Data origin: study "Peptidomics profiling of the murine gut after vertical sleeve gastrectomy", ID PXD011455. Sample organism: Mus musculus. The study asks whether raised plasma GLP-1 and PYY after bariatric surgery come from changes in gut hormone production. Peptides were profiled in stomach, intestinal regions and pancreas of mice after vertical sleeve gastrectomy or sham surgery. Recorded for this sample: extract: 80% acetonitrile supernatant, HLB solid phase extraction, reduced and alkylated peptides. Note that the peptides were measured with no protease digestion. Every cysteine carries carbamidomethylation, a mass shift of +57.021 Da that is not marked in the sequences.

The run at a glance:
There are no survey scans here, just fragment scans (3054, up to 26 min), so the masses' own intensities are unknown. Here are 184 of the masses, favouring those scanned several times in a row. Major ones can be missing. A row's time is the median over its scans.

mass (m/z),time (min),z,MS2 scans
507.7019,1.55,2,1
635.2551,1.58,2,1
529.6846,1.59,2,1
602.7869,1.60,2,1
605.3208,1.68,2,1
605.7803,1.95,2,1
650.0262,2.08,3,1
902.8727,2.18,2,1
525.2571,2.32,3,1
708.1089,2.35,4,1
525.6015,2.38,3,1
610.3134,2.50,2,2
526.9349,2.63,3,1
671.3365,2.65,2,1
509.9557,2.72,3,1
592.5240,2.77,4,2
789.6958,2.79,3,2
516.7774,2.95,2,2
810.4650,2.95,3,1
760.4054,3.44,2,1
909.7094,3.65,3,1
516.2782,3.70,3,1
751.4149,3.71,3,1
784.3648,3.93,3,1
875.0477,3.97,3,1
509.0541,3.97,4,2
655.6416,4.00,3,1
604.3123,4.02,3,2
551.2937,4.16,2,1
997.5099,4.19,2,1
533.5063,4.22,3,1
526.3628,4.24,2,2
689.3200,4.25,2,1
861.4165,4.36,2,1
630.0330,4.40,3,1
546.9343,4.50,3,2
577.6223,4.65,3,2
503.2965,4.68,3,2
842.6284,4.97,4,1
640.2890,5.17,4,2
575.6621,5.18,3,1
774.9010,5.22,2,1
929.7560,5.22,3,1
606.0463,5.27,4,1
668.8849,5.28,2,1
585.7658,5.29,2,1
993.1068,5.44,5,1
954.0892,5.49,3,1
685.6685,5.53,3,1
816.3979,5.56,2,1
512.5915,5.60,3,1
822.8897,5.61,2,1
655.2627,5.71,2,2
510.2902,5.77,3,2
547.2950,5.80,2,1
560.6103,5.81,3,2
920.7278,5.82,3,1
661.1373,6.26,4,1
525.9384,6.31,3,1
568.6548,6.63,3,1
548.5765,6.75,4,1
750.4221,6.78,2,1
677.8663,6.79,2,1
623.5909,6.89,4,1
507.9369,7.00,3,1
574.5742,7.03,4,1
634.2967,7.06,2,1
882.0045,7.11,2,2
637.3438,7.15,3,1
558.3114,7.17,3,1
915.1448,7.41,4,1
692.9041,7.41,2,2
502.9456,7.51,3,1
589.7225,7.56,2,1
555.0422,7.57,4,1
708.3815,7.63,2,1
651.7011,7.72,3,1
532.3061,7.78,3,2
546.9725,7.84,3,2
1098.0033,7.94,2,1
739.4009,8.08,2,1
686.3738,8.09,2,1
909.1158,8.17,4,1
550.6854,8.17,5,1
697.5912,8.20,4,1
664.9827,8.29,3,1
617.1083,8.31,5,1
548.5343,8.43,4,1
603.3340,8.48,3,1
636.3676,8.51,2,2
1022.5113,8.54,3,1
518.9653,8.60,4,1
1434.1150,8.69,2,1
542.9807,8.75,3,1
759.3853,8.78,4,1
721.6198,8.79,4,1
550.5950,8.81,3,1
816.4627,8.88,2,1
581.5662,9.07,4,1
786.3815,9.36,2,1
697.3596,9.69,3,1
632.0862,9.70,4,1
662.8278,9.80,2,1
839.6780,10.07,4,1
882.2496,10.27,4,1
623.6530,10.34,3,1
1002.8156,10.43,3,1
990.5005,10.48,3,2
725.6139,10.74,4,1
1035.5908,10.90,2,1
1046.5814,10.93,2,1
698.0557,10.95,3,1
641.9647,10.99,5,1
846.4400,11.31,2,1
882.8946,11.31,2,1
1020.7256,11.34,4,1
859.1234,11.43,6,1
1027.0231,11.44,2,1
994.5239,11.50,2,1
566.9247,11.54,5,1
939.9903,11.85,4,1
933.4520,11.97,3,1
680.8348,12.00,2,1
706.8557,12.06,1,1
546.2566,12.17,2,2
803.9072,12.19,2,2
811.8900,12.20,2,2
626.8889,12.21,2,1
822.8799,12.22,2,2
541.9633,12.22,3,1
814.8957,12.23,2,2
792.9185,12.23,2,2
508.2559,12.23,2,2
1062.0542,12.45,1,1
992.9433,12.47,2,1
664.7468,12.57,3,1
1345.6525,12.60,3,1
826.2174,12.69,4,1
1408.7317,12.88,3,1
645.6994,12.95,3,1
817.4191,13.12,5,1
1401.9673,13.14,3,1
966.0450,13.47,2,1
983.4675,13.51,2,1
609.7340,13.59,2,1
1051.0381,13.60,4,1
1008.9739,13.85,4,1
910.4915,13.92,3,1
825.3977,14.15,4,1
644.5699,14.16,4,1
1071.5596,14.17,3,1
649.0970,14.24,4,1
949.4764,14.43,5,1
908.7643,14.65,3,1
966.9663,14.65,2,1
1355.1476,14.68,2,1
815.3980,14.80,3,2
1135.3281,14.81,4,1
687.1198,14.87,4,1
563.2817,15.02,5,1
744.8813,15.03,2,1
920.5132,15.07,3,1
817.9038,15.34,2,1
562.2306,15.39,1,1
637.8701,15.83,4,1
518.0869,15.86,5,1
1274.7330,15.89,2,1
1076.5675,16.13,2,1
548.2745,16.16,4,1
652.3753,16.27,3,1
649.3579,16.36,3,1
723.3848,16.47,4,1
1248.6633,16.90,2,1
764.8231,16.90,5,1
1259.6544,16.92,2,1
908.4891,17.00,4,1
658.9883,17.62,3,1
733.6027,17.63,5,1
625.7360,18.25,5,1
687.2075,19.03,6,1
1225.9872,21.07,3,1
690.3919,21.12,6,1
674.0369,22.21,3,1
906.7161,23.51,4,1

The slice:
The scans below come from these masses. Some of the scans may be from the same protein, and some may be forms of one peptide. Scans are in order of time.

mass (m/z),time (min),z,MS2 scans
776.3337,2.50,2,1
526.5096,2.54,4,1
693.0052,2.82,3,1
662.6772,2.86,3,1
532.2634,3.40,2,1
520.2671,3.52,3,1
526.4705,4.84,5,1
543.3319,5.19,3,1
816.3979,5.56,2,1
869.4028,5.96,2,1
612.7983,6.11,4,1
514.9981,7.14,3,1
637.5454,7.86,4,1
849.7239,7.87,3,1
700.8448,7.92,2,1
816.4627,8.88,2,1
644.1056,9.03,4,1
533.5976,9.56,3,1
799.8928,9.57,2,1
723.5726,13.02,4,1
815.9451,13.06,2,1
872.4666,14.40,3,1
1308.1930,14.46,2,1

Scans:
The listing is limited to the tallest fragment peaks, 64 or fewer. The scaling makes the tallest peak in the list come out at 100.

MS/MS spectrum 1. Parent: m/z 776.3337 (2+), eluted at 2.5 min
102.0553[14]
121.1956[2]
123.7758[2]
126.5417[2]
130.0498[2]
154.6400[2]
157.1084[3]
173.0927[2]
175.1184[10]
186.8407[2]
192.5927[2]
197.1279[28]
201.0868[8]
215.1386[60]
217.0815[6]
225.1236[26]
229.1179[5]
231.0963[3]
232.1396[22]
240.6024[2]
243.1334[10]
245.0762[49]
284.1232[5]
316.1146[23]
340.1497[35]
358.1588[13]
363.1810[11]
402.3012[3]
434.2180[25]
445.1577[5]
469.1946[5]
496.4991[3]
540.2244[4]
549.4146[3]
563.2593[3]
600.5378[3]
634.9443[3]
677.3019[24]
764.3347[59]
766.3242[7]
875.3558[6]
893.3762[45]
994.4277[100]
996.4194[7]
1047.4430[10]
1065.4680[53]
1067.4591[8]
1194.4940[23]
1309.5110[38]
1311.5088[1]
Peak assignments: y(9) (994.4277); a(2) (215.1386); y(7) (764.3347); y(10) (1065.4680); int(DE) (245.0762); y(8) (893.3762); y(12) (1309.5110); b(3)-H2O (340.1497); b(2)-H2O (225.1236); y(4) (434.2180); y(6) (677.3019); y(11) (1194.4940); int(DEA) (316.1146); y(2) (232.1396); a(1) (102.0553); b(3) (358.1588); y(3) (363.1810); b(2) (243.1334); y(10)-H2O (1047.4430); y(1) (175.1184); int(EA) (201.0868); b(8) (875.3558); int(ES) (217.0815); b(4)-H2O (469.1946); int(LD) (229.1179); b(5)-H2O (540.2244); y(5) (563.2593); y(1)-H2O (157.1084); int(TE) (231.0963); int(AT) (173.0927)
Best hit: ELDEATESNEAMGR
ID confidence: 0.99

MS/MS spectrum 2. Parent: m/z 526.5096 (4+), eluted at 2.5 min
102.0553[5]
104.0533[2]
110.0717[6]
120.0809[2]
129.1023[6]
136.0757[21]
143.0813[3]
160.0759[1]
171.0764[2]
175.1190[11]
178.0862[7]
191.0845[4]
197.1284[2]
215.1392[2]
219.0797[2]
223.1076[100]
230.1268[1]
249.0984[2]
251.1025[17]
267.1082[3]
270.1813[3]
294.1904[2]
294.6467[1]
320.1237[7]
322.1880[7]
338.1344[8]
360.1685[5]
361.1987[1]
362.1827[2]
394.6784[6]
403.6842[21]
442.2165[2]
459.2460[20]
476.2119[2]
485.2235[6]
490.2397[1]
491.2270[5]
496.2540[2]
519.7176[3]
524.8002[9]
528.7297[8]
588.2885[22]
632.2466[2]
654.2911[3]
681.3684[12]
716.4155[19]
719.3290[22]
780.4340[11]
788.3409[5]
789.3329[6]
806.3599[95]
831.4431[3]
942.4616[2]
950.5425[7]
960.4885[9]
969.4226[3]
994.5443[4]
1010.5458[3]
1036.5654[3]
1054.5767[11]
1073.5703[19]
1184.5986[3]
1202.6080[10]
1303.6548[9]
Peak assignments: Y immonium (136.0757); y(8) (1073.5703); y(5) (716.4155); y(1) (175.1190); y(9) (1202.6080); y(7) (960.4885); y(10) (1303.6548); H immonium (110.0717); E immonium (102.0553); b(4)-NH3 (491.2270); y(9)-H2O (1184.5986); b(5)-NH3 (654.2911); y(6) (831.4431); b(3)-NH3 (362.1827); y(4)(2+) (294.1904); b(3)-H2O (361.1987); b(4)-H2O (490.2397)
Best hit: QLHEYETELEDERKQR
ID confidence: 0.99

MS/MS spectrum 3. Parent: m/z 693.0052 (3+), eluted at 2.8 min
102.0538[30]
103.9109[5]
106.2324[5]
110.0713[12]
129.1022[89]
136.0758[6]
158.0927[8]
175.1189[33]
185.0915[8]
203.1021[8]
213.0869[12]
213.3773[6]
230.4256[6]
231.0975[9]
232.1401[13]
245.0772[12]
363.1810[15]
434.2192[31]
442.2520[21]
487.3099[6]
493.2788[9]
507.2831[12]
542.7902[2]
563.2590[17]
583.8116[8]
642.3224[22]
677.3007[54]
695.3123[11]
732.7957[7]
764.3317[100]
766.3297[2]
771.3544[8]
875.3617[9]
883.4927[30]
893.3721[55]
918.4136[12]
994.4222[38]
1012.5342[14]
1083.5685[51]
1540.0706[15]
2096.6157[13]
Compared with scan 1, the neutral mass is about 525.34 Da heavier. Recurring here: scan 1's y(2), y(3), y(4), y(5), y(6), y(7), y(8) and y(9). Moved by the same mass: that scan's b(3) to 883.4927 (b(7) here).
Peak assignments: y(7) (764.3317); y(8) (893.3721); y(6) (677.3007); b(9) (1083.5685); y(9) (994.4222); y(1) (175.1189); y(4) (434.2192); b(7) (883.4927); E immonium (102.0538); b(7)(2+) (442.2520); y(5) (563.2590); y(3) (363.1810); b(8) (1012.5342); y(2) (232.1401); y(16)(2+) (918.4136); int(TE-H2O) (213.0869); int(DE) (245.0772); y(8)-H2O (875.3617); int(TE) (231.0975); y(1)-NH3 (158.0927); b(10)-H2O(2+) (583.8116); int(TE-CO) (203.1021)
Best hit: KLQRELDEATESNEAMGR
ID confidence: 0.99

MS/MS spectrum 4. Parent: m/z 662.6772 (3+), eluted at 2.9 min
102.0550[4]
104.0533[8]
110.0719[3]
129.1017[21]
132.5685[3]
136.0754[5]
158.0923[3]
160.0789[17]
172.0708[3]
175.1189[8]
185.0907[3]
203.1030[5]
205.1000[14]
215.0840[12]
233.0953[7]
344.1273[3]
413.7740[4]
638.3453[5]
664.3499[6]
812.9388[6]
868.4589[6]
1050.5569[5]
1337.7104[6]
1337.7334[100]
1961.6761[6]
Peak assignments: y(12) (1337.7334); a(2) (205.1000); b(2)-H2O (215.0840); y(1) (175.1189); M immonium (104.0533); b(2) (233.0953); y(15)(2+) (812.9388); y(16)-H2O(2+) (868.4589); y(5) (638.3453); E immonium (102.0550); b(3)-H2O (344.1273); int(PS) (185.0907); y(1)-NH3 (158.0923)
Best hit: MTESSLPSASKTKKGMFR
ID confidence: 0.90

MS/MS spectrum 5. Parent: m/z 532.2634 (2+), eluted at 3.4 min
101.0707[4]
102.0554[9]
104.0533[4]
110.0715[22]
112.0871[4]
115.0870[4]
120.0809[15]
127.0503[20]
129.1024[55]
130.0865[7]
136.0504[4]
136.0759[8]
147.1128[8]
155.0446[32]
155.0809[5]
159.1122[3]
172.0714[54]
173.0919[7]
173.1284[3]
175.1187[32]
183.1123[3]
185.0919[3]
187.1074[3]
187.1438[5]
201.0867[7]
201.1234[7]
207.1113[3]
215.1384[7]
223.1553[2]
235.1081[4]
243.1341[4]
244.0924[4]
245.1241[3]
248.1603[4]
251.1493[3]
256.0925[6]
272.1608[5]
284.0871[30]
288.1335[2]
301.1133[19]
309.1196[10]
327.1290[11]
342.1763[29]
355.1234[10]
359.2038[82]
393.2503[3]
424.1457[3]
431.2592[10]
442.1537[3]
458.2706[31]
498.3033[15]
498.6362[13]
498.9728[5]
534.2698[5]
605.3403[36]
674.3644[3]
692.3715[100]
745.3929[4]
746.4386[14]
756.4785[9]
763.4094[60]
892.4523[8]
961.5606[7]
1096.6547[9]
Peak assignments: y(6) (692.3715); y(3) (359.2038); y(7) (763.4094); b(2) (172.0714); y(5) (605.3403); y(1) (175.1187); b(2)-NH3 (155.0446); y(4) (458.2706); b(3)-NH3 (284.0871); y(3)-NH3 (342.1763); b(3) (301.1133); F immonium (120.0809); b(4)-NH3 (355.1234); E immonium (102.0554); y(8) (892.4523); int(EA) (201.0867); int(EA-CO) (173.0919); int(NE) (244.0924); y(7)-H2O (745.3929); int(SF) (235.1081); R-NH3 immonium (112.0871); int(PS) (185.0919); int(SF-CO) (207.1113); y(2)-NH3 (245.1241); b(5)-NH3 (442.1537); y(6)-H2O (674.3644)
Best hit: GNEASFVPSR
ID confidence: 0.98

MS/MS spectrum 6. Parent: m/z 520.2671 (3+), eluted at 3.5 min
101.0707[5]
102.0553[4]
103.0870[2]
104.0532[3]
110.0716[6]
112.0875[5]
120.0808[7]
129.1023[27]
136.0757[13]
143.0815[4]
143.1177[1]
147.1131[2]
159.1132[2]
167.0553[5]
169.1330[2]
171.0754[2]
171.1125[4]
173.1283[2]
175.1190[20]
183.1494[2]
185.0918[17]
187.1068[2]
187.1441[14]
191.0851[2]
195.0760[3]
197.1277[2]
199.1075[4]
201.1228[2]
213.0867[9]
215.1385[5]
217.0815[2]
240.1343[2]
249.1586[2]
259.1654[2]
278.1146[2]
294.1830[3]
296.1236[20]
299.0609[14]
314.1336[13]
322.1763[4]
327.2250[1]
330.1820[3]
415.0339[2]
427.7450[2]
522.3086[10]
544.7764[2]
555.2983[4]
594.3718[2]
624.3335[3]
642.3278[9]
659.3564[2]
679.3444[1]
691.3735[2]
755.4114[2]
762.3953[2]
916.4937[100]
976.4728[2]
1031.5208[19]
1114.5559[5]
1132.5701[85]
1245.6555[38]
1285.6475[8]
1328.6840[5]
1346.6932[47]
Peak assignments: y(9) (916.4937); y(11) (1132.5701); y(13) (1346.6932); y(12) (1245.6555); y(1) (175.1190); b(3)-H2O (296.1236); y(10) (1031.5208); a(2) (185.0918); int(TI-CO) (187.1441); b(3) (314.1336); y(6)-NH3 (642.3278); b(2) (213.0867); R-NH3 immonium (112.0875); int(TI) (215.1385); y(13)-H2O (1328.6840); y(11)-H2O (1114.5559); int(PT) (199.1075); int(PT-CO) (171.1125); y(5)-NH3 (555.2983); y(6)(2+) (330.1820); b(2)-H2O (195.0760); int(TI-H2O) (197.1277); y(6) (659.3564); int(TD) (217.0815); int(SL-CO) (173.1283); y(7)-NH3 (755.4114); int(SL) (201.1228)
Best hit: DPTITDGSLSGPSRR
ID confidence: 0.99

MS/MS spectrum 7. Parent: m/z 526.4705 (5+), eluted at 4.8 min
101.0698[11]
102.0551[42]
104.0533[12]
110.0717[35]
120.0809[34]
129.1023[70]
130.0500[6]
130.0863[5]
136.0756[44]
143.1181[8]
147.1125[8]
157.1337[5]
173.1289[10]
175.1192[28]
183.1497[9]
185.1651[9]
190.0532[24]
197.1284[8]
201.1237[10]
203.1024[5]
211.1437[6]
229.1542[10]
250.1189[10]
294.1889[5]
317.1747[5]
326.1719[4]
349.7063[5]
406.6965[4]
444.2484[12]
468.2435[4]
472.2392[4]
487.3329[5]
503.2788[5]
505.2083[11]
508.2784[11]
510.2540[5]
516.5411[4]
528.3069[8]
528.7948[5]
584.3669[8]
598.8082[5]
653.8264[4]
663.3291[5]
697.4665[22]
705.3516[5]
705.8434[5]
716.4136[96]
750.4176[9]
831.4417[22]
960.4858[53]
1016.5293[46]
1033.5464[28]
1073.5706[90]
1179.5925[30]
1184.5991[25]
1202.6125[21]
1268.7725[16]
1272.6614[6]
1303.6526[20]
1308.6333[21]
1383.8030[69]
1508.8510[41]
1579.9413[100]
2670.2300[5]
Against scan 2, this peptide measures about 525.31 Da heavier. The peaks in common include that scan's y(1), y(4)(2+), y(5), y(6), y(7), y(8), y(9) and y(10).
Peak assignments: y(5) (716.4136); y(8) (1073.5706); y(7) (960.4858); b(8)-NH3 (1016.5293); Y immonium (136.0756); E immonium (102.0551); H immonium (110.0717); b(9)-NH3 (1179.5925); b(8) (1033.5464); y(1) (175.1192); y(9)-H2O (1184.5991); y(6) (831.4417); y(9) (1202.6125); b(10)-NH3 (1308.6333); y(10) (1303.6526); b(7)-NH3(2+) (444.2484); b(8)-H2O(2+) (508.2784); a(1) (101.0698); b(6)-NH3 (750.4176); b(10)(2+) (663.3291); b(11)-NH3(2+) (705.3516); y(4)(2+) (294.1889); b(9)(2+) (598.8082); y(5)-H2O(2+) (349.7063); y(7)-NH3(2+) (472.2392)
Best hit: QLQRQLHEYETELEDERKQR
ID confidence: 0.99

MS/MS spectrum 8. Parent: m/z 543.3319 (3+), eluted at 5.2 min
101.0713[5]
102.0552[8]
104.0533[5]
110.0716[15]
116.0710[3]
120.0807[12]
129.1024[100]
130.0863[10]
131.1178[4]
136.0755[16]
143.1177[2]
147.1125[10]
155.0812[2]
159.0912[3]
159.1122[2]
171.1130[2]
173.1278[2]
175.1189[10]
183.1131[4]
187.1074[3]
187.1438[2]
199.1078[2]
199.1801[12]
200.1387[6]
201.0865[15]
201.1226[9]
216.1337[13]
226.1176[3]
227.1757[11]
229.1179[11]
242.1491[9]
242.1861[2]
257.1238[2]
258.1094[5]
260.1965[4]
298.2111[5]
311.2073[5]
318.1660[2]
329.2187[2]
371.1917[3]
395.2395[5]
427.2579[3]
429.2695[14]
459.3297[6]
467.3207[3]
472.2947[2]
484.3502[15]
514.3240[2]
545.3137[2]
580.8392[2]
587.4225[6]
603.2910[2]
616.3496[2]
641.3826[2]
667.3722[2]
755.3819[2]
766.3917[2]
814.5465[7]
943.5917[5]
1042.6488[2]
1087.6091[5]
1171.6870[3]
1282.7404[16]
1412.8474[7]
Peak assignments: y(1)-H2O (129.1024); y(12)-NH3 (1282.7404); b(2) (216.1337); y(1) (147.1125); y(1)-NH3 (130.0863); E immonium (102.0552); y(8) (814.5465); y(13) (1412.8474); y(4) (459.3297); y(5) (587.4225); Q immonium (101.0713); b(3)-H2O (311.2073); int(EGA) (258.1094); y(9) (943.5917); y(2) (260.1965); y(11) (1171.6870); int(LQE) (371.1917); y(9)(2+) (472.2947); y(10) (1042.6488); b(3) (329.2187); b(6)-H2O (667.3722); y(2)-H2O (242.1861); b(2)-NH3 (199.1078); y(12)-H2O(2+) (641.3826)
Best hit: SKLQEVEGAVKAKLK
ID confidence: 0.99

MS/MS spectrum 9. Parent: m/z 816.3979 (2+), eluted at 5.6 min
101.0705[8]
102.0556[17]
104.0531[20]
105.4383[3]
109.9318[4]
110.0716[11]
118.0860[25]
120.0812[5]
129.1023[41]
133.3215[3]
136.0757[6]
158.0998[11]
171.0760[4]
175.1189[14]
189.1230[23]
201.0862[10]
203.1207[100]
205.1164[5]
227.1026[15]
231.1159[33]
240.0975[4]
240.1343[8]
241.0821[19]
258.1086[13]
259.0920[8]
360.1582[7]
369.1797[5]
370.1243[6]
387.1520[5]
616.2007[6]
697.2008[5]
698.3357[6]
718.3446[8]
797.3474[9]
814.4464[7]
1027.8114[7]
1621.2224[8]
Peak assignments: a(2) (203.1207); b(2) (231.1159); y(1) (118.0860); y(2) (189.1230); M immonium (104.0531); int(EE-H2O) (241.0821); E immonium (102.0556); int(PE) (227.1026); int(QE) (258.1086); int(EA) (201.0862); b(6) (718.3446); Q immonium (101.0705); int(EE) (259.0920); b(3) (360.1582); int(QEE) (387.1520); int(QE-H2O) (240.0975)
Best hit: MVEEKTPEIQEEAV
ID confidence: 0.90

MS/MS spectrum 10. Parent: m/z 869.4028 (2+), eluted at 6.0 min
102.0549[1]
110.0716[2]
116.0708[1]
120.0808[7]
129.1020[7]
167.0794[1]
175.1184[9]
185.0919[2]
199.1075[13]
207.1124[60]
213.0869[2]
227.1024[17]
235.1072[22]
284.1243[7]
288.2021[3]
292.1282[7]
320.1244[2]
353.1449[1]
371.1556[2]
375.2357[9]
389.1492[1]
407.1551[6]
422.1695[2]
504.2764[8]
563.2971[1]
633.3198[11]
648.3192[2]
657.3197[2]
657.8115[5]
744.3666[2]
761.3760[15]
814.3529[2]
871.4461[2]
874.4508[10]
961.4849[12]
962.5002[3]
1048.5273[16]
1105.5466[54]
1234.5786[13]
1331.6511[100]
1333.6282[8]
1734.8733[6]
Peak assignments: y(12) (1331.6511); a(2) (207.1124); y(10) (1105.5466); b(2) (235.1072); int(PE) (227.1024); y(9) (1048.5273); y(6) (761.3760); int(PE-CO) (199.1075); y(11) (1234.5786); y(8) (961.4849); y(5) (633.3198); y(3) (375.2357); y(1) (175.1184); y(4) (504.2764); F immonium (120.0808); int(PEG) (284.1243); b(3) (292.1282); b(4) (407.1551); y(12)-NH3(2+) (657.8115); y(2) (288.2021); int(PEGS) (371.1556); int(FGD) (320.1244); y(12)-H2O(2+) (657.3197); int(DP-CO) (185.0919); int(DP) (213.0869); E immonium (102.0549)
Best hit: SFGDPEGSSLQEESLR
ID confidence: 0.99

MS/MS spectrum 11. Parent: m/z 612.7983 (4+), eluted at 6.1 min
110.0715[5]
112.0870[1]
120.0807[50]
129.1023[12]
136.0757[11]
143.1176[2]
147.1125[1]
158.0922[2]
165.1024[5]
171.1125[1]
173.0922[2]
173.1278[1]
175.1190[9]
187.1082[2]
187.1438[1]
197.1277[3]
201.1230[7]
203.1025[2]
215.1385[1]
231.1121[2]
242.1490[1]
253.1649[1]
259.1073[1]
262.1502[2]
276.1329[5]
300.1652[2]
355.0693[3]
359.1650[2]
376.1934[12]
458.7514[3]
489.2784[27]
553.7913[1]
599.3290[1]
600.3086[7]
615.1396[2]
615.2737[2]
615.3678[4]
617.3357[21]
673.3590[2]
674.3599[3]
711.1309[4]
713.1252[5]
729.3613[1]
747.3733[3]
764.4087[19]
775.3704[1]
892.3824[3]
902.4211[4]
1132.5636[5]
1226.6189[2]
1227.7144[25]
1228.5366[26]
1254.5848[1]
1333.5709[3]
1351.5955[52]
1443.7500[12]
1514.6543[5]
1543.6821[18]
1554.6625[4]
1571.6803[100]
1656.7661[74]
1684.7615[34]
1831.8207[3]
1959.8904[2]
Peak assignments: b(14) (1571.6803); a(15) (1656.7661); b(12) (1351.5955); F immonium (120.0807); b(15) (1684.7615); y(4) (489.2784); y(5) (617.3357); y(6) (764.4087); a(14) (1543.6821); y(3) (376.1934); Y immonium (136.0757); y(1) (175.1190); y(5)-NH3 (600.3086); b(13) (1514.6543); int(FQ) (276.1329); b(14)-NH3 (1554.6625); b(16) (1831.8207); b(12)-H2O (1333.5709); y(6)-NH3 (747.3733); b(8) (892.3824); y(8)-H2O(2+) (458.7514); y(1)-NH3 (158.0922); int(GI-CO) (143.1176); b(17) (1959.8904); b(2) (173.0922); y(5)-H2O(2+) (300.1652); y(2) (262.1502); y(3)-NH3 (359.1650); R-NH3 immonium (112.0870); y(5)-H2O (599.3290); int(QI) (242.1490); int(GI) (171.1125)
Best hit: ATNYNRGDRSTDYGIFQINSR
ID confidence: 0.99

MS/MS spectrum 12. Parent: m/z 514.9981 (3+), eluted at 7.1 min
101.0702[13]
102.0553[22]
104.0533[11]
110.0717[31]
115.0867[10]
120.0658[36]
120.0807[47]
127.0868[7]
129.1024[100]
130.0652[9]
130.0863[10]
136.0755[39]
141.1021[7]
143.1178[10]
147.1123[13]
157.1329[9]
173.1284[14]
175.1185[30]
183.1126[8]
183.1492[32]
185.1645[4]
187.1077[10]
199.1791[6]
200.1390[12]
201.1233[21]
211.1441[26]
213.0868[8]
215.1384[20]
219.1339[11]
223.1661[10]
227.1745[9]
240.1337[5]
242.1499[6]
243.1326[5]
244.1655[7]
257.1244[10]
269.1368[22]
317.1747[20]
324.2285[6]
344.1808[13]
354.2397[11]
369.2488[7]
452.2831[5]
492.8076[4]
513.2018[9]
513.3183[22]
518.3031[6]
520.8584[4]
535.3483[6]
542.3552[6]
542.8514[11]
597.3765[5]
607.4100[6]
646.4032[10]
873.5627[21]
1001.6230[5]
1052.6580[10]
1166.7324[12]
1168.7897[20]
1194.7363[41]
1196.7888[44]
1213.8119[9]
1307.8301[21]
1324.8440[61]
Peak assignments: b(11) (1324.8440); F immonium (120.0807); b(10) (1196.7888); y(1) (120.0658); y(1)-H2O (102.0553); y(2)-H2O (201.1233); b(7) (873.5627); b(11)-NH3 (1307.8301); a(10) (1168.7897); Q immonium (101.0702); y(2) (219.1339); b(5) (646.4032); b(2)-NH3(2+) (127.0868); b(4) (518.3031); int(PLL) (324.2285); b(9)(2+) (542.3552); int(PLLQ) (452.2831)
Best hit: RLFTKVKPLLQVT
ID confidence: 0.99

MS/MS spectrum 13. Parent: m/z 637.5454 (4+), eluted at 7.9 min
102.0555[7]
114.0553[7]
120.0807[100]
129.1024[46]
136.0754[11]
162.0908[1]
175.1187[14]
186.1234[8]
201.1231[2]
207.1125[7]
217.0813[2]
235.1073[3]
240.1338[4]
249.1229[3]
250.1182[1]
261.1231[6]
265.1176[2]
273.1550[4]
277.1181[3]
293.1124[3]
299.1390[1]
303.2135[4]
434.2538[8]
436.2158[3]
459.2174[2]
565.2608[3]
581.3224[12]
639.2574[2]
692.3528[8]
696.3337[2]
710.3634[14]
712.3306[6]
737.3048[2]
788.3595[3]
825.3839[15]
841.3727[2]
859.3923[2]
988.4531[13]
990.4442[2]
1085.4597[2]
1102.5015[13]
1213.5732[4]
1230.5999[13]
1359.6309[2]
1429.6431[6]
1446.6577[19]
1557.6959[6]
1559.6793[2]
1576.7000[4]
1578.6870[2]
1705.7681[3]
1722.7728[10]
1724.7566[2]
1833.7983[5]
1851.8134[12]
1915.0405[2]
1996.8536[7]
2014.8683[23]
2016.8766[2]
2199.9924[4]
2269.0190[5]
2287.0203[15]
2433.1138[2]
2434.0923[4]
Peak assignments: F immonium (120.0807); y(15) (2014.8683); y(11) (1446.6577); b(7) (825.3839); y(18) (2287.0203); y(1) (175.1187); y(5) (710.3634); y(9) (1230.5999); y(8) (1102.5015); y(7) (988.4531); y(4) (581.3224); y(14) (1851.8134); Y immonium (136.0754); b(14) (1722.7728); int(GK) (186.1234); y(5)-H2O (692.3528); y(3) (434.2538); b(1) (114.0553); E immonium (102.0555); int(FS-CO) (207.1125); y(15)-H2O (1996.8536); y(12)-H2O (1557.6959); b(2) (261.1231); y(11)-NH3 (1429.6431); y(18)-H2O (2269.0190); y(14)-H2O (1833.7983); y(2) (303.2135); y(19) (2434.0923); y(17) (2199.9924); y(9)-NH3 (1213.5732); int(SGK) (273.1550); int(YE) (293.1124); int(SGKY) (436.2158); int(EF-CO) (249.1229); y(12)(2+) (788.3595); int(FS) (235.1073); int(EF) (277.1181); y(8)-NH3 (1085.4597); b(6) (696.3337); int(SEKN) (459.2174); b(13) (1559.6793); y(10) (1359.6309); int(YE-CO) (265.1176); int(ES) (217.0813)
Best hit: [+42.0106]-AFSGKYEFESEKNYDEFMKR
ID confidence: 0.99

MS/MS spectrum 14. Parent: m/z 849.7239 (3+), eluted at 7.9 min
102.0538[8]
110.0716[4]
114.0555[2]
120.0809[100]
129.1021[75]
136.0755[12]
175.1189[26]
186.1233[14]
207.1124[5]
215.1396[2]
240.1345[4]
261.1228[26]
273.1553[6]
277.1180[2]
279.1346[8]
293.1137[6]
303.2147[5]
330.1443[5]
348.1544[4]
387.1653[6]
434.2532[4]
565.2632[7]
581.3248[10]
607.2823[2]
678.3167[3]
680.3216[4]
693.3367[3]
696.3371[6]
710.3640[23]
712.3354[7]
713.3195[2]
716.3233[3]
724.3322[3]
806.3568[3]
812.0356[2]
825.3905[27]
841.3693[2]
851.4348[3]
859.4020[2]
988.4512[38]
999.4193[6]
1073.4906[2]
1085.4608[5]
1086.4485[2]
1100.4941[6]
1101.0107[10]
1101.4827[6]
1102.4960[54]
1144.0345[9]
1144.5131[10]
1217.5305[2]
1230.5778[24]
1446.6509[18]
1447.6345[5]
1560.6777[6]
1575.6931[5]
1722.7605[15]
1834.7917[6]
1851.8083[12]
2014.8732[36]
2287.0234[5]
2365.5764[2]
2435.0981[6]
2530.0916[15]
The same neutral mass as scan 13, in a different charge state and at about the same time. The peaks in common include that scan's y(5), y(7), y(8), y(9), y(11), y(14), y(15) and y(18).
Peak assignments: F immonium (120.0809); y(8) (1102.4960); y(7) (988.4512); y(15) (2014.8732); b(7) (825.3905); y(1) (175.1189); b(2) (261.1228); y(9) (1230.5778); y(5) (710.3640); y(11) (1446.6509); b(14) (1722.7605); int(GK) (186.1233); y(14) (1851.8083); Y immonium (136.0755); y(4) (581.3248); y(18)(2+) (1144.0345); E immonium (102.0538); int(SGK) (273.1553); b(9) (1101.4827); b(4)-H2O (387.1653); y(17)(2+) (1100.4941); y(15)-NH3(2+) (999.4193); y(14)-NH3 (1834.7917); int(YE) (293.1137); b(6) (696.3371); y(8)-NH3 (1085.4608); b(3)-H2O (330.1443); y(2) (303.2147); y(12) (1575.6931); y(18) (2287.0234); b(3) (348.1544); y(3) (434.2532); y(10)(2+) (680.3216); b(6)-H2O (678.3167); y(5)-NH3 (693.3367); a(9) (1073.4906); b(1) (114.0555); int(EF) (277.1180); y(9)-NH3(2+) (607.2823); y(19)(3+) (812.0356); y(19)(2+) (1217.5305)
Best hit: [+42.0106]-AFSGKYEFESEKNYDEFMKR
ID confidence: 0.99

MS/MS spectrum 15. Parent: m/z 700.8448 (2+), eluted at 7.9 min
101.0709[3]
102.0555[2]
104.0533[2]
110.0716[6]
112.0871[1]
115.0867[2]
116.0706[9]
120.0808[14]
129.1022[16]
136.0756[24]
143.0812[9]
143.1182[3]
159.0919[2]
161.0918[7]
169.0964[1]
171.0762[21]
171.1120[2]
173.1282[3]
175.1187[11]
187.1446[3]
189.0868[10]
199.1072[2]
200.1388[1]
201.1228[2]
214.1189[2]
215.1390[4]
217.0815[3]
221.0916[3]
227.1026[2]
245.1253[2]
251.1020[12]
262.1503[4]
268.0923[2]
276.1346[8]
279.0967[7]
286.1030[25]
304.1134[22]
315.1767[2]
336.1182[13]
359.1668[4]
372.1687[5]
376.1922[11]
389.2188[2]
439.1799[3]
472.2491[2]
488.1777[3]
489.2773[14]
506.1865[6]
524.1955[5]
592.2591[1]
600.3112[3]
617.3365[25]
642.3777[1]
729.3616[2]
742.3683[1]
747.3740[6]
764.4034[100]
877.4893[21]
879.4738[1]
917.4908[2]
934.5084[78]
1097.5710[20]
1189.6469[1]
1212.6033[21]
Against scan 11, this peptide measures about 1047.49 Da lighter. The peaks in common include scan 11's y(1), y(2), y(3), y(4), y(5) and y(6). Moved by the same mass: that scan's b(12) to 304.1134 (b(3) here), b(14) to 524.1955 (b(5) here).
Peak assignments: y(6) (764.4034); y(8) (934.5084); b(3)-H2O (286.1030); y(5) (617.3365); Y immonium (136.0756); b(3) (304.1134); b(2)-H2O (171.0762); y(10) (1212.6033); y(7) (877.4893); y(9) (1097.5710); y(4) (489.2773); F immonium (120.0808); int(DYG) (336.1182); int(DY-CO) (251.1020); y(1) (175.1187); y(3) (376.1922); b(2) (189.0868); int(FQ) (276.1346); a(2) (161.0918); int(DY) (279.0967); y(6)-NH3 (747.3740); b(5)-H2O (506.1865); b(5) (524.1955); y(3)-NH3 (359.1668); y(2) (262.1503); int(GI-CO) (143.1182); int(YG) (221.0916); y(5)-NH3 (600.3112); Q immonium (101.0709); int(TD) (217.0815); int(IFQ) (389.2188); y(2)-NH3 (245.1253); y(4)-NH3 (472.2491); int(GI) (171.1120); y(8)-NH3 (917.4908); R-NH3 immonium (112.0871)
Best hit: STDYGIFQINSR
ID confidence: 0.99

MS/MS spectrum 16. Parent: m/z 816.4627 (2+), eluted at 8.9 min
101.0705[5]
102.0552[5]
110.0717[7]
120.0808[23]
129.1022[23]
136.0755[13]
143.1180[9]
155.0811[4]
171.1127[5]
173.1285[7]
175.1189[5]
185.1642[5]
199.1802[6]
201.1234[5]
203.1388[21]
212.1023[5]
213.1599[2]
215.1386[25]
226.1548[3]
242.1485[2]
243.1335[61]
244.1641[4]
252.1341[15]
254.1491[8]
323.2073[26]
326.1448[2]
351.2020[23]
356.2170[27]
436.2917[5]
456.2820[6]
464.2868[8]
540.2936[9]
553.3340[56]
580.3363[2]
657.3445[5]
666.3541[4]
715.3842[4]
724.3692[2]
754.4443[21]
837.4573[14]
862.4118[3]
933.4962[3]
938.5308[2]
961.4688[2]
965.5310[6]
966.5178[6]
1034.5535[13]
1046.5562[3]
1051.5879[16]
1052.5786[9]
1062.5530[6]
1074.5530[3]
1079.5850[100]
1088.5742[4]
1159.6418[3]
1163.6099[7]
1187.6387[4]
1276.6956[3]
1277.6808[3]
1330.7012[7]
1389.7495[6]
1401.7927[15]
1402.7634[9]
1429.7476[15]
Peak assignments: b(9) (1079.5850); b(2) (243.1335); y(6) (553.3340); b(3) (356.2170); a(2) (215.1386); int(PPGV) (351.2020); y(2) (203.1388); b(6) (754.4443); a(9) (1051.5879); int(PPG) (252.1341); y(10) (1034.5535); b(9)(2+) (540.2936); int(PPGVL) (464.2868); int(PGV) (254.1491); y(11) (1163.6099); b(12) (1330.7012); b(9)-NH3 (1062.5530); y(5) (456.2820); b(8) (965.5310); int(PN) (212.1023); b(12)-NH3(2+) (657.3445); int(VL-CO) (185.1642); E immonium (102.0552); int(PG) (155.0811); b(13)(2+) (715.3842); y(12) (1276.6956); int(VL) (213.1599); b(5)-H2O (580.3363); int(PNN) (326.1448)
Best hit: IELIERPNNPPGVLA
ID confidence: 0.99

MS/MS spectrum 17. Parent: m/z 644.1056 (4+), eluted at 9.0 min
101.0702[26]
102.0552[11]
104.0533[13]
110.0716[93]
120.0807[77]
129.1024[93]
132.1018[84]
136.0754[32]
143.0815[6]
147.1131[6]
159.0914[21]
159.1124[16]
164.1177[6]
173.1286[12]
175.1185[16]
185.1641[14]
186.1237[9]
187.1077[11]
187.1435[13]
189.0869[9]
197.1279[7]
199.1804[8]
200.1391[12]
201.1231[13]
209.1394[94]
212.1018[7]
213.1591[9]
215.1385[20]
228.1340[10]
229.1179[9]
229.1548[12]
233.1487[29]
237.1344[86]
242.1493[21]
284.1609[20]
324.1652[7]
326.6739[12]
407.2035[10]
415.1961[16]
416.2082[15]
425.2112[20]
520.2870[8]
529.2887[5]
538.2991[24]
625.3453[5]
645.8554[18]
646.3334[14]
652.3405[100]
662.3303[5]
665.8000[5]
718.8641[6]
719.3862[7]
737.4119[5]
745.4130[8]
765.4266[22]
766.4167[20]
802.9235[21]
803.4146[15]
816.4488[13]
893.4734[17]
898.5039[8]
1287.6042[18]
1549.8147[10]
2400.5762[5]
Peak assignments: b(6) (652.3405); a(2) (209.1394); H immonium (110.0716); b(2) (237.1344); y(1) (132.1018); F immonium (120.0807); y(2) (233.1487); Q immonium (101.0702); b(5) (538.2991); b(7) (765.4266); int(IQ) (242.1493); b(4) (425.2112); y(2)-H2O (215.1385); b(8) (893.4734); int(VS-CO) (159.1124); int(LS) (201.1231); int(LN-CO) (200.1391); int(LS-CO) (173.1286); b(6)(2+) (326.6739); int(VS) (187.1077); b(4)-H2O (407.2035); y(14)-H2O (1549.8147); int(LN) (228.1340); int(ST) (189.0869); b(5)-H2O (520.2870); b(3) (324.1652)
Best hit: HVSTLNIQLSDSKKKLQDFASTI
ID confidence: 0.90

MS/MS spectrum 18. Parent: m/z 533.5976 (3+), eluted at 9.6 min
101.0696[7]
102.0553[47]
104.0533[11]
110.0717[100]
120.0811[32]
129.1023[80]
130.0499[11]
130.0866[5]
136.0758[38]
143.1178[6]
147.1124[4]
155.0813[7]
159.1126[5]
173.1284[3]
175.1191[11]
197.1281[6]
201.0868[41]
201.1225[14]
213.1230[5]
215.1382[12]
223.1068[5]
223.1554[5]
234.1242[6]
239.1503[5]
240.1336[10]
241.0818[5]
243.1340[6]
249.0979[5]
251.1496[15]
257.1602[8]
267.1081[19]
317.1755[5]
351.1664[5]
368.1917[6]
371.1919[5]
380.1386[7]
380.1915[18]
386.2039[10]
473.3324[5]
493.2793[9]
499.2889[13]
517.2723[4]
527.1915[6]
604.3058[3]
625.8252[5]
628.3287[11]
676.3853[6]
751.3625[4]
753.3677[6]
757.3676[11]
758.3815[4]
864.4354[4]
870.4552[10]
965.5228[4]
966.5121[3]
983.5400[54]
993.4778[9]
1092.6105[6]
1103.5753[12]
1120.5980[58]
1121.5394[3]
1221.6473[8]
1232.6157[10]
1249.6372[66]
Peak assignments: H immonium (110.0717); b(10) (1249.6372); b(9) (1120.5980); b(8) (983.5400); E immonium (102.0553); y(2)-H2O (201.0868); int(HE) (267.1081); int(LHE) (380.1915); int(LH) (251.1496); b(4) (499.2889); b(9)-NH3 (1103.5753); int(EL-CO) (215.1382); M immonium (104.0533); b(5) (628.3287); b(6) (757.3676); b(3) (386.2039); b(10)-NH3 (1232.6157); b(7) (870.4552); b(2)-NH3 (240.1336); int(EILH) (493.2793); a(10) (1221.6473); b(2) (257.1602); Q immonium (101.0696); int(HEME) (527.1915); int(EL) (243.1340); b(3)-H2O (368.1917); b(2)-H2O (239.1503); int(HE-H2O) (249.0979); int(LH-CO) (223.1554); int(QEL) (371.1919); b(8)-H2O (965.5228); b(8)-NH3 (966.5121)
Best hit: KQELEEILHEMEA
ID confidence: 0.99

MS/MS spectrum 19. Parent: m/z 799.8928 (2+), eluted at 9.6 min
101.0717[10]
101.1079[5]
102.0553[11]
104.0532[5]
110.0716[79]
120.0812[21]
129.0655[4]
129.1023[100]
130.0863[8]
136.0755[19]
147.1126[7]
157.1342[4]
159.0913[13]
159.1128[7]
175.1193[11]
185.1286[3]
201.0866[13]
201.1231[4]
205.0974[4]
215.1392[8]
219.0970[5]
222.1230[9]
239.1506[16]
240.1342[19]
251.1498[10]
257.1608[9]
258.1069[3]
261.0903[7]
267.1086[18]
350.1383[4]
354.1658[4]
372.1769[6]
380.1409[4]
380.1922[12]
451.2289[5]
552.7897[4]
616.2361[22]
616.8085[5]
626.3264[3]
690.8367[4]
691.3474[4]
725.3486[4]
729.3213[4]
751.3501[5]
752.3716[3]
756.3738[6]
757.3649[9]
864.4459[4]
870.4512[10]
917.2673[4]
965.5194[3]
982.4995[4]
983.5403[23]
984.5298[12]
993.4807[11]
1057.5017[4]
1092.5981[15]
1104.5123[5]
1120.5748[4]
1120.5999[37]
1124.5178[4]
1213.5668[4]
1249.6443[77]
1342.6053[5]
Same neutral mass as scan 18, at another charge and at about the same time. The peaks in common include scan 18's b(2), b(6), b(7), b(8), b(9) and b(10).
Peak assignments: H immonium (110.0716); b(10) (1249.6443); b(9) (1120.5999); b(8) (983.5403); y(5) (616.2361); b(2)-NH3 (240.1342); int(HE) (267.1086); b(2)-H2O (239.1506); a(9) (1092.5981); y(2)-H2O (201.0866); int(LHE) (380.1922); E immonium (102.0553); int(LH) (251.1498); b(7) (870.4512); Q immonium (101.0717); b(2) (257.1608); b(6) (757.3649); int(EM) (261.0903); int(ELE) (372.1769); b(10)-NH3(2+) (616.8085); y(11) (1342.6053); M immonium (104.0532); a(1) (101.1079); y(2) (219.0970); y(6) (729.3213); b(11)(2+) (690.8367); y(10) (1213.5668); int(ELE-H2O) (354.1658); y(3) (350.1383); b(8)-H2O (965.5194); int(QE) (258.1069)
Best hit: KQELEEILHEMEA
ID confidence: 0.99

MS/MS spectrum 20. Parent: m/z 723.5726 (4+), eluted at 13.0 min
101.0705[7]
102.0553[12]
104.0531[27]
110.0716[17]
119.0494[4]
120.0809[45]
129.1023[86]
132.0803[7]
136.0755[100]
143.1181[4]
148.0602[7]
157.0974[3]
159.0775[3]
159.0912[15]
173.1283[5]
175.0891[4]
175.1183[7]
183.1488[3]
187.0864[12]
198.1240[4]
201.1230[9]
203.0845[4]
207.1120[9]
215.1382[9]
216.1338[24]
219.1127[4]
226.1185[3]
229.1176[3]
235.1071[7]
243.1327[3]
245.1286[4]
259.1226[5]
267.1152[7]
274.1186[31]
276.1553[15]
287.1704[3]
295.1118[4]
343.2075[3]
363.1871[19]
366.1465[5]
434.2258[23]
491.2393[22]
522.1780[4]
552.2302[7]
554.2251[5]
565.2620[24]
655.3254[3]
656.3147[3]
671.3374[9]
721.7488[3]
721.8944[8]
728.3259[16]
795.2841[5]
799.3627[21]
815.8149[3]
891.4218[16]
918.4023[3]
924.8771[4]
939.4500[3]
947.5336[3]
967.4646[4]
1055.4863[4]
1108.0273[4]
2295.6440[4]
Peak assignments: Y immonium (136.0755); b(2) (274.1186); M immonium (104.0531); y(5) (565.2620); int(SK) (216.1338); y(4) (434.2258); y(7) (799.3627); y(3) (363.1871); y(6) (728.3259); W immonium (159.0912); y(2) (276.1553); E immonium (102.0553); int(AY-CO) (207.1120); int(DL-CO) (201.1230); y(1) (148.0602); int(AY) (235.1071); int(YM-CO) (267.1152); int(MAY) (366.1465); b(6) (795.2841); y(17)(2+) (967.4646); int(MA) (203.0845); int(YM) (295.1118); int(MA-CO) (175.0891); int(SK-H2O) (198.1240); int(AS) (159.0775); int(ASK) (287.1704); int(DL) (229.1176)
Best hit: SWYDNEYGYSNRVVDLMAYMASKE
ID confidence: 0.90

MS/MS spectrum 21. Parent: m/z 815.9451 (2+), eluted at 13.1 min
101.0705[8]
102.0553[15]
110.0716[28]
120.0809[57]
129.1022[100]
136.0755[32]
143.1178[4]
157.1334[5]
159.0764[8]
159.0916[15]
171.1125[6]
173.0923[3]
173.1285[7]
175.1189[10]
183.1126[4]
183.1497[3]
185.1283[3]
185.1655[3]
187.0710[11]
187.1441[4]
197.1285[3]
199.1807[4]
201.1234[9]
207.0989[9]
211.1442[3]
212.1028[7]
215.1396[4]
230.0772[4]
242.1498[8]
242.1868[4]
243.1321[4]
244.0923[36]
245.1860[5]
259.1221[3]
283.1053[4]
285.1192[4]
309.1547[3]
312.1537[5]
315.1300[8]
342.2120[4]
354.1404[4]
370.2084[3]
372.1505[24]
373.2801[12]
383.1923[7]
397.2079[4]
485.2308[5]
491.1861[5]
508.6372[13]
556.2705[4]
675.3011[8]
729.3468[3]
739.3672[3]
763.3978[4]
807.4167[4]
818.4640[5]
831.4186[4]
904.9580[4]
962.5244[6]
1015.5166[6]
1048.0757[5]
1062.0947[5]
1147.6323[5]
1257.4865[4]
Peak assignments: F immonium (120.0809); b(3) (244.0923); b(5) (372.1505); y(3) (373.2801); b(2) (187.0710); a(2) (159.0764); int(AGI) (242.1498); b(4) (315.1300); y(8) (962.5244); int(NDNF) (491.1861); b(6) (485.2308); y(2) (245.1860); b(7) (556.2705); b(5)-H2O (354.1404)
Best hit: DAGAGIALNDNFVKLI
ID confidence: 0.99

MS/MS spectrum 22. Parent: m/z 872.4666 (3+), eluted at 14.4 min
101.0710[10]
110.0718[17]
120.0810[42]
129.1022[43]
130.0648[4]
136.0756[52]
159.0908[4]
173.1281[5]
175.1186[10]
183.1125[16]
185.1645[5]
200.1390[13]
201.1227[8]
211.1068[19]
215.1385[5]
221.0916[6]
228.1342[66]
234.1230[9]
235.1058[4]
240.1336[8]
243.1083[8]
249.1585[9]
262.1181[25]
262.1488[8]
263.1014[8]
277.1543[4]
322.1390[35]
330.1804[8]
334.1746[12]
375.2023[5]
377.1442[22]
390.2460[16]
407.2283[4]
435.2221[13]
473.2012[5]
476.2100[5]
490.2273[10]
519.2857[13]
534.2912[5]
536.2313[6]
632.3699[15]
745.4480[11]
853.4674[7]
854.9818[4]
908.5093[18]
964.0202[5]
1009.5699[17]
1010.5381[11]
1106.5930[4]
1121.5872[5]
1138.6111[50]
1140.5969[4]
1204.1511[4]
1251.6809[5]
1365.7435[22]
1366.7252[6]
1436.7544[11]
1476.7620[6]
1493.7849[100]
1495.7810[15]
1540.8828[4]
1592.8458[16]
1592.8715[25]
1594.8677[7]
Peak assignments: y(13) (1493.7849); b(2) (228.1342); Y immonium (136.0756); y(9) (1138.6111); F immonium (120.0810); int(TGY) (322.1390); y(14) (1592.8715); int(NF) (262.1181); int(NFD) (377.1442); y(11) (1365.7435); b(2)-NH3 (211.1068); y(7) (908.5093); y(8) (1009.5699); int(VT-H2O) (183.1125); y(3) (390.2460); y(5) (632.3699); int(TGYI) (435.2221); y(4) (519.2857); a(2) (200.1390); int(GYI) (334.1746); y(6) (745.4480); y(12) (1436.7544); b(4) (490.2273); y(1) (175.1186); int(NF-CO) (234.1230); int(YI-CO) (249.1585); int(VT) (201.1227); int(GAN) (243.1083); y(2) (262.1488); int(FD) (263.1014); y(15)(2+) (853.4674); y(13)-NH3 (1476.7620); int(GY) (221.0916); y(10) (1251.6809); b(4)-NH3 (473.2012); y(9)-NH3 (1121.5872); b(3) (375.2023); int(VT-CO) (173.1281); int(NFDV) (476.2100); int(YI) (277.1543); int(FD-CO) (235.1058)
Best hit: INFDVTGYIVGANIETYLLEKSR
ID confidence: 0.99

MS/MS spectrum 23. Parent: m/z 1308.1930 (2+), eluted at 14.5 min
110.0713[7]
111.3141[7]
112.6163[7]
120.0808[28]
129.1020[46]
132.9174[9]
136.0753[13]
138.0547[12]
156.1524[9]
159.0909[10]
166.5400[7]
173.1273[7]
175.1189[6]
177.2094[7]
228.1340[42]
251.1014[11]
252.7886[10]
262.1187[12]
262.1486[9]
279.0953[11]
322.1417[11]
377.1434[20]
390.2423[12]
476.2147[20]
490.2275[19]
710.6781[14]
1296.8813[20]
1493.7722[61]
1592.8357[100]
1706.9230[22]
Same neutral mass as scan 22, at another charge and at about the same time. Recurring here: scan 22's b(2), b(4), y(1), y(2), y(3) and y(13).
Peak assignments: y(14) (1592.8357); y(13) (1493.7722); b(2) (228.1340); F immonium (120.0808); int(NFD) (377.1434); b(4) (490.2275); Y immonium (136.0753); y(3) (390.2423); int(NF) (262.1187); y(2) (262.1486); y(1) (175.1189)
Best hit: INFDVTGYIVGANIETYLLEKSR
ID confidence: 0.90

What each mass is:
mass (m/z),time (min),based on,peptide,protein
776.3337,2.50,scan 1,ELDEATESNEAMGR,Myh11
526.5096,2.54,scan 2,QLHEYETELEDERKQR,Myh11
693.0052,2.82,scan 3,KLQRELDEATESNEAMGR,Myh11
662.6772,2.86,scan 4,MTESSLPSASKTKKGMFR,Myh11
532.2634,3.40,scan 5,GNEASFVPSR,Myh11
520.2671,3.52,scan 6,DPTITDGSLSGPSRR,Cald1
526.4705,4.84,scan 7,QLQRQLHEYETELEDERKQR,Myh11
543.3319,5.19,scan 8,SKLQEVEGAVKAKLK,Myh11
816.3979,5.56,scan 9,MVEEKTPEIQEEAV,Cald1
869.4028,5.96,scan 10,SFGDPEGSSLQEESLR,Defa7 (or a close relative)
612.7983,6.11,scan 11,ATNYNRGDRSTDYGIFQINSR,Lyz1
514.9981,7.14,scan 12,RLFTKVKPLLQVT,Myh11
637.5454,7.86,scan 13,[+42.0106]-AFSGKYEFESEKNYDEFMKR,Fabp6
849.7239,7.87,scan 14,[+42.0106]-AFSGKYEFESEKNYDEFMKR,Fabp6
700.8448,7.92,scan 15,STDYGIFQINSR,Lyz1 (or a close relative)
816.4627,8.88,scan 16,IELIERPNNPPGVLA,Myh11
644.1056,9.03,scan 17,HVSTLNIQLSDSKKKLQDFASTI,Myh11
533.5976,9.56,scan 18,KQELEEILHEMEA,Myh11
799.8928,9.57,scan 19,KQELEEILHEMEA,Myh11
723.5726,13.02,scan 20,SWYDNEYGYSNRVVDLMAYMASKE,Gapdh
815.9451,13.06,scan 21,DAGAGIALNDNFVKLI,Gapdh
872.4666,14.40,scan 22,INFDVTGYIVGANIETYLLEKSR,Myh11 (or a close relative)
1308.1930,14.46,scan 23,INFDVTGYIVGANIETYLLEKSR,Myh11 (or a close relative)

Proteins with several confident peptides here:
- Scans 1, 2, 3, 4, 5, 7, 8, 12, 16, 17, 18, 19, 22 and 23: 12 peptides of Myosin-11 (Myh11, O08638). These scans cover residues 248-270, 519-533, 634-651, 836-848, 917-929, 1365-1387, 1593-1612, 1799-1813, 1902-1919 and 1931-1940 of its 1972 residues. 1 of the peptides could also come from a close relative.
- Scans 6 and 9: 2 peptides of Caldesmon 1 (Cald1, E9QA15). These scans cover residues 122-136 and 209-222 of its 768 residues.
- Scans 11 and 15: 2 peptides of Lysozyme C-1 (Lyz1, P17897). These scans cover residues 60-80 of its 148 residues. 1 of the peptides could also come from a close relative.
- Scans 20 and 21: 2 peptides of Glyceraldehyde-3-phosphate dehydrogenase (Gapdh, P16858). These scans cover residues 294-333 of its 333 residues.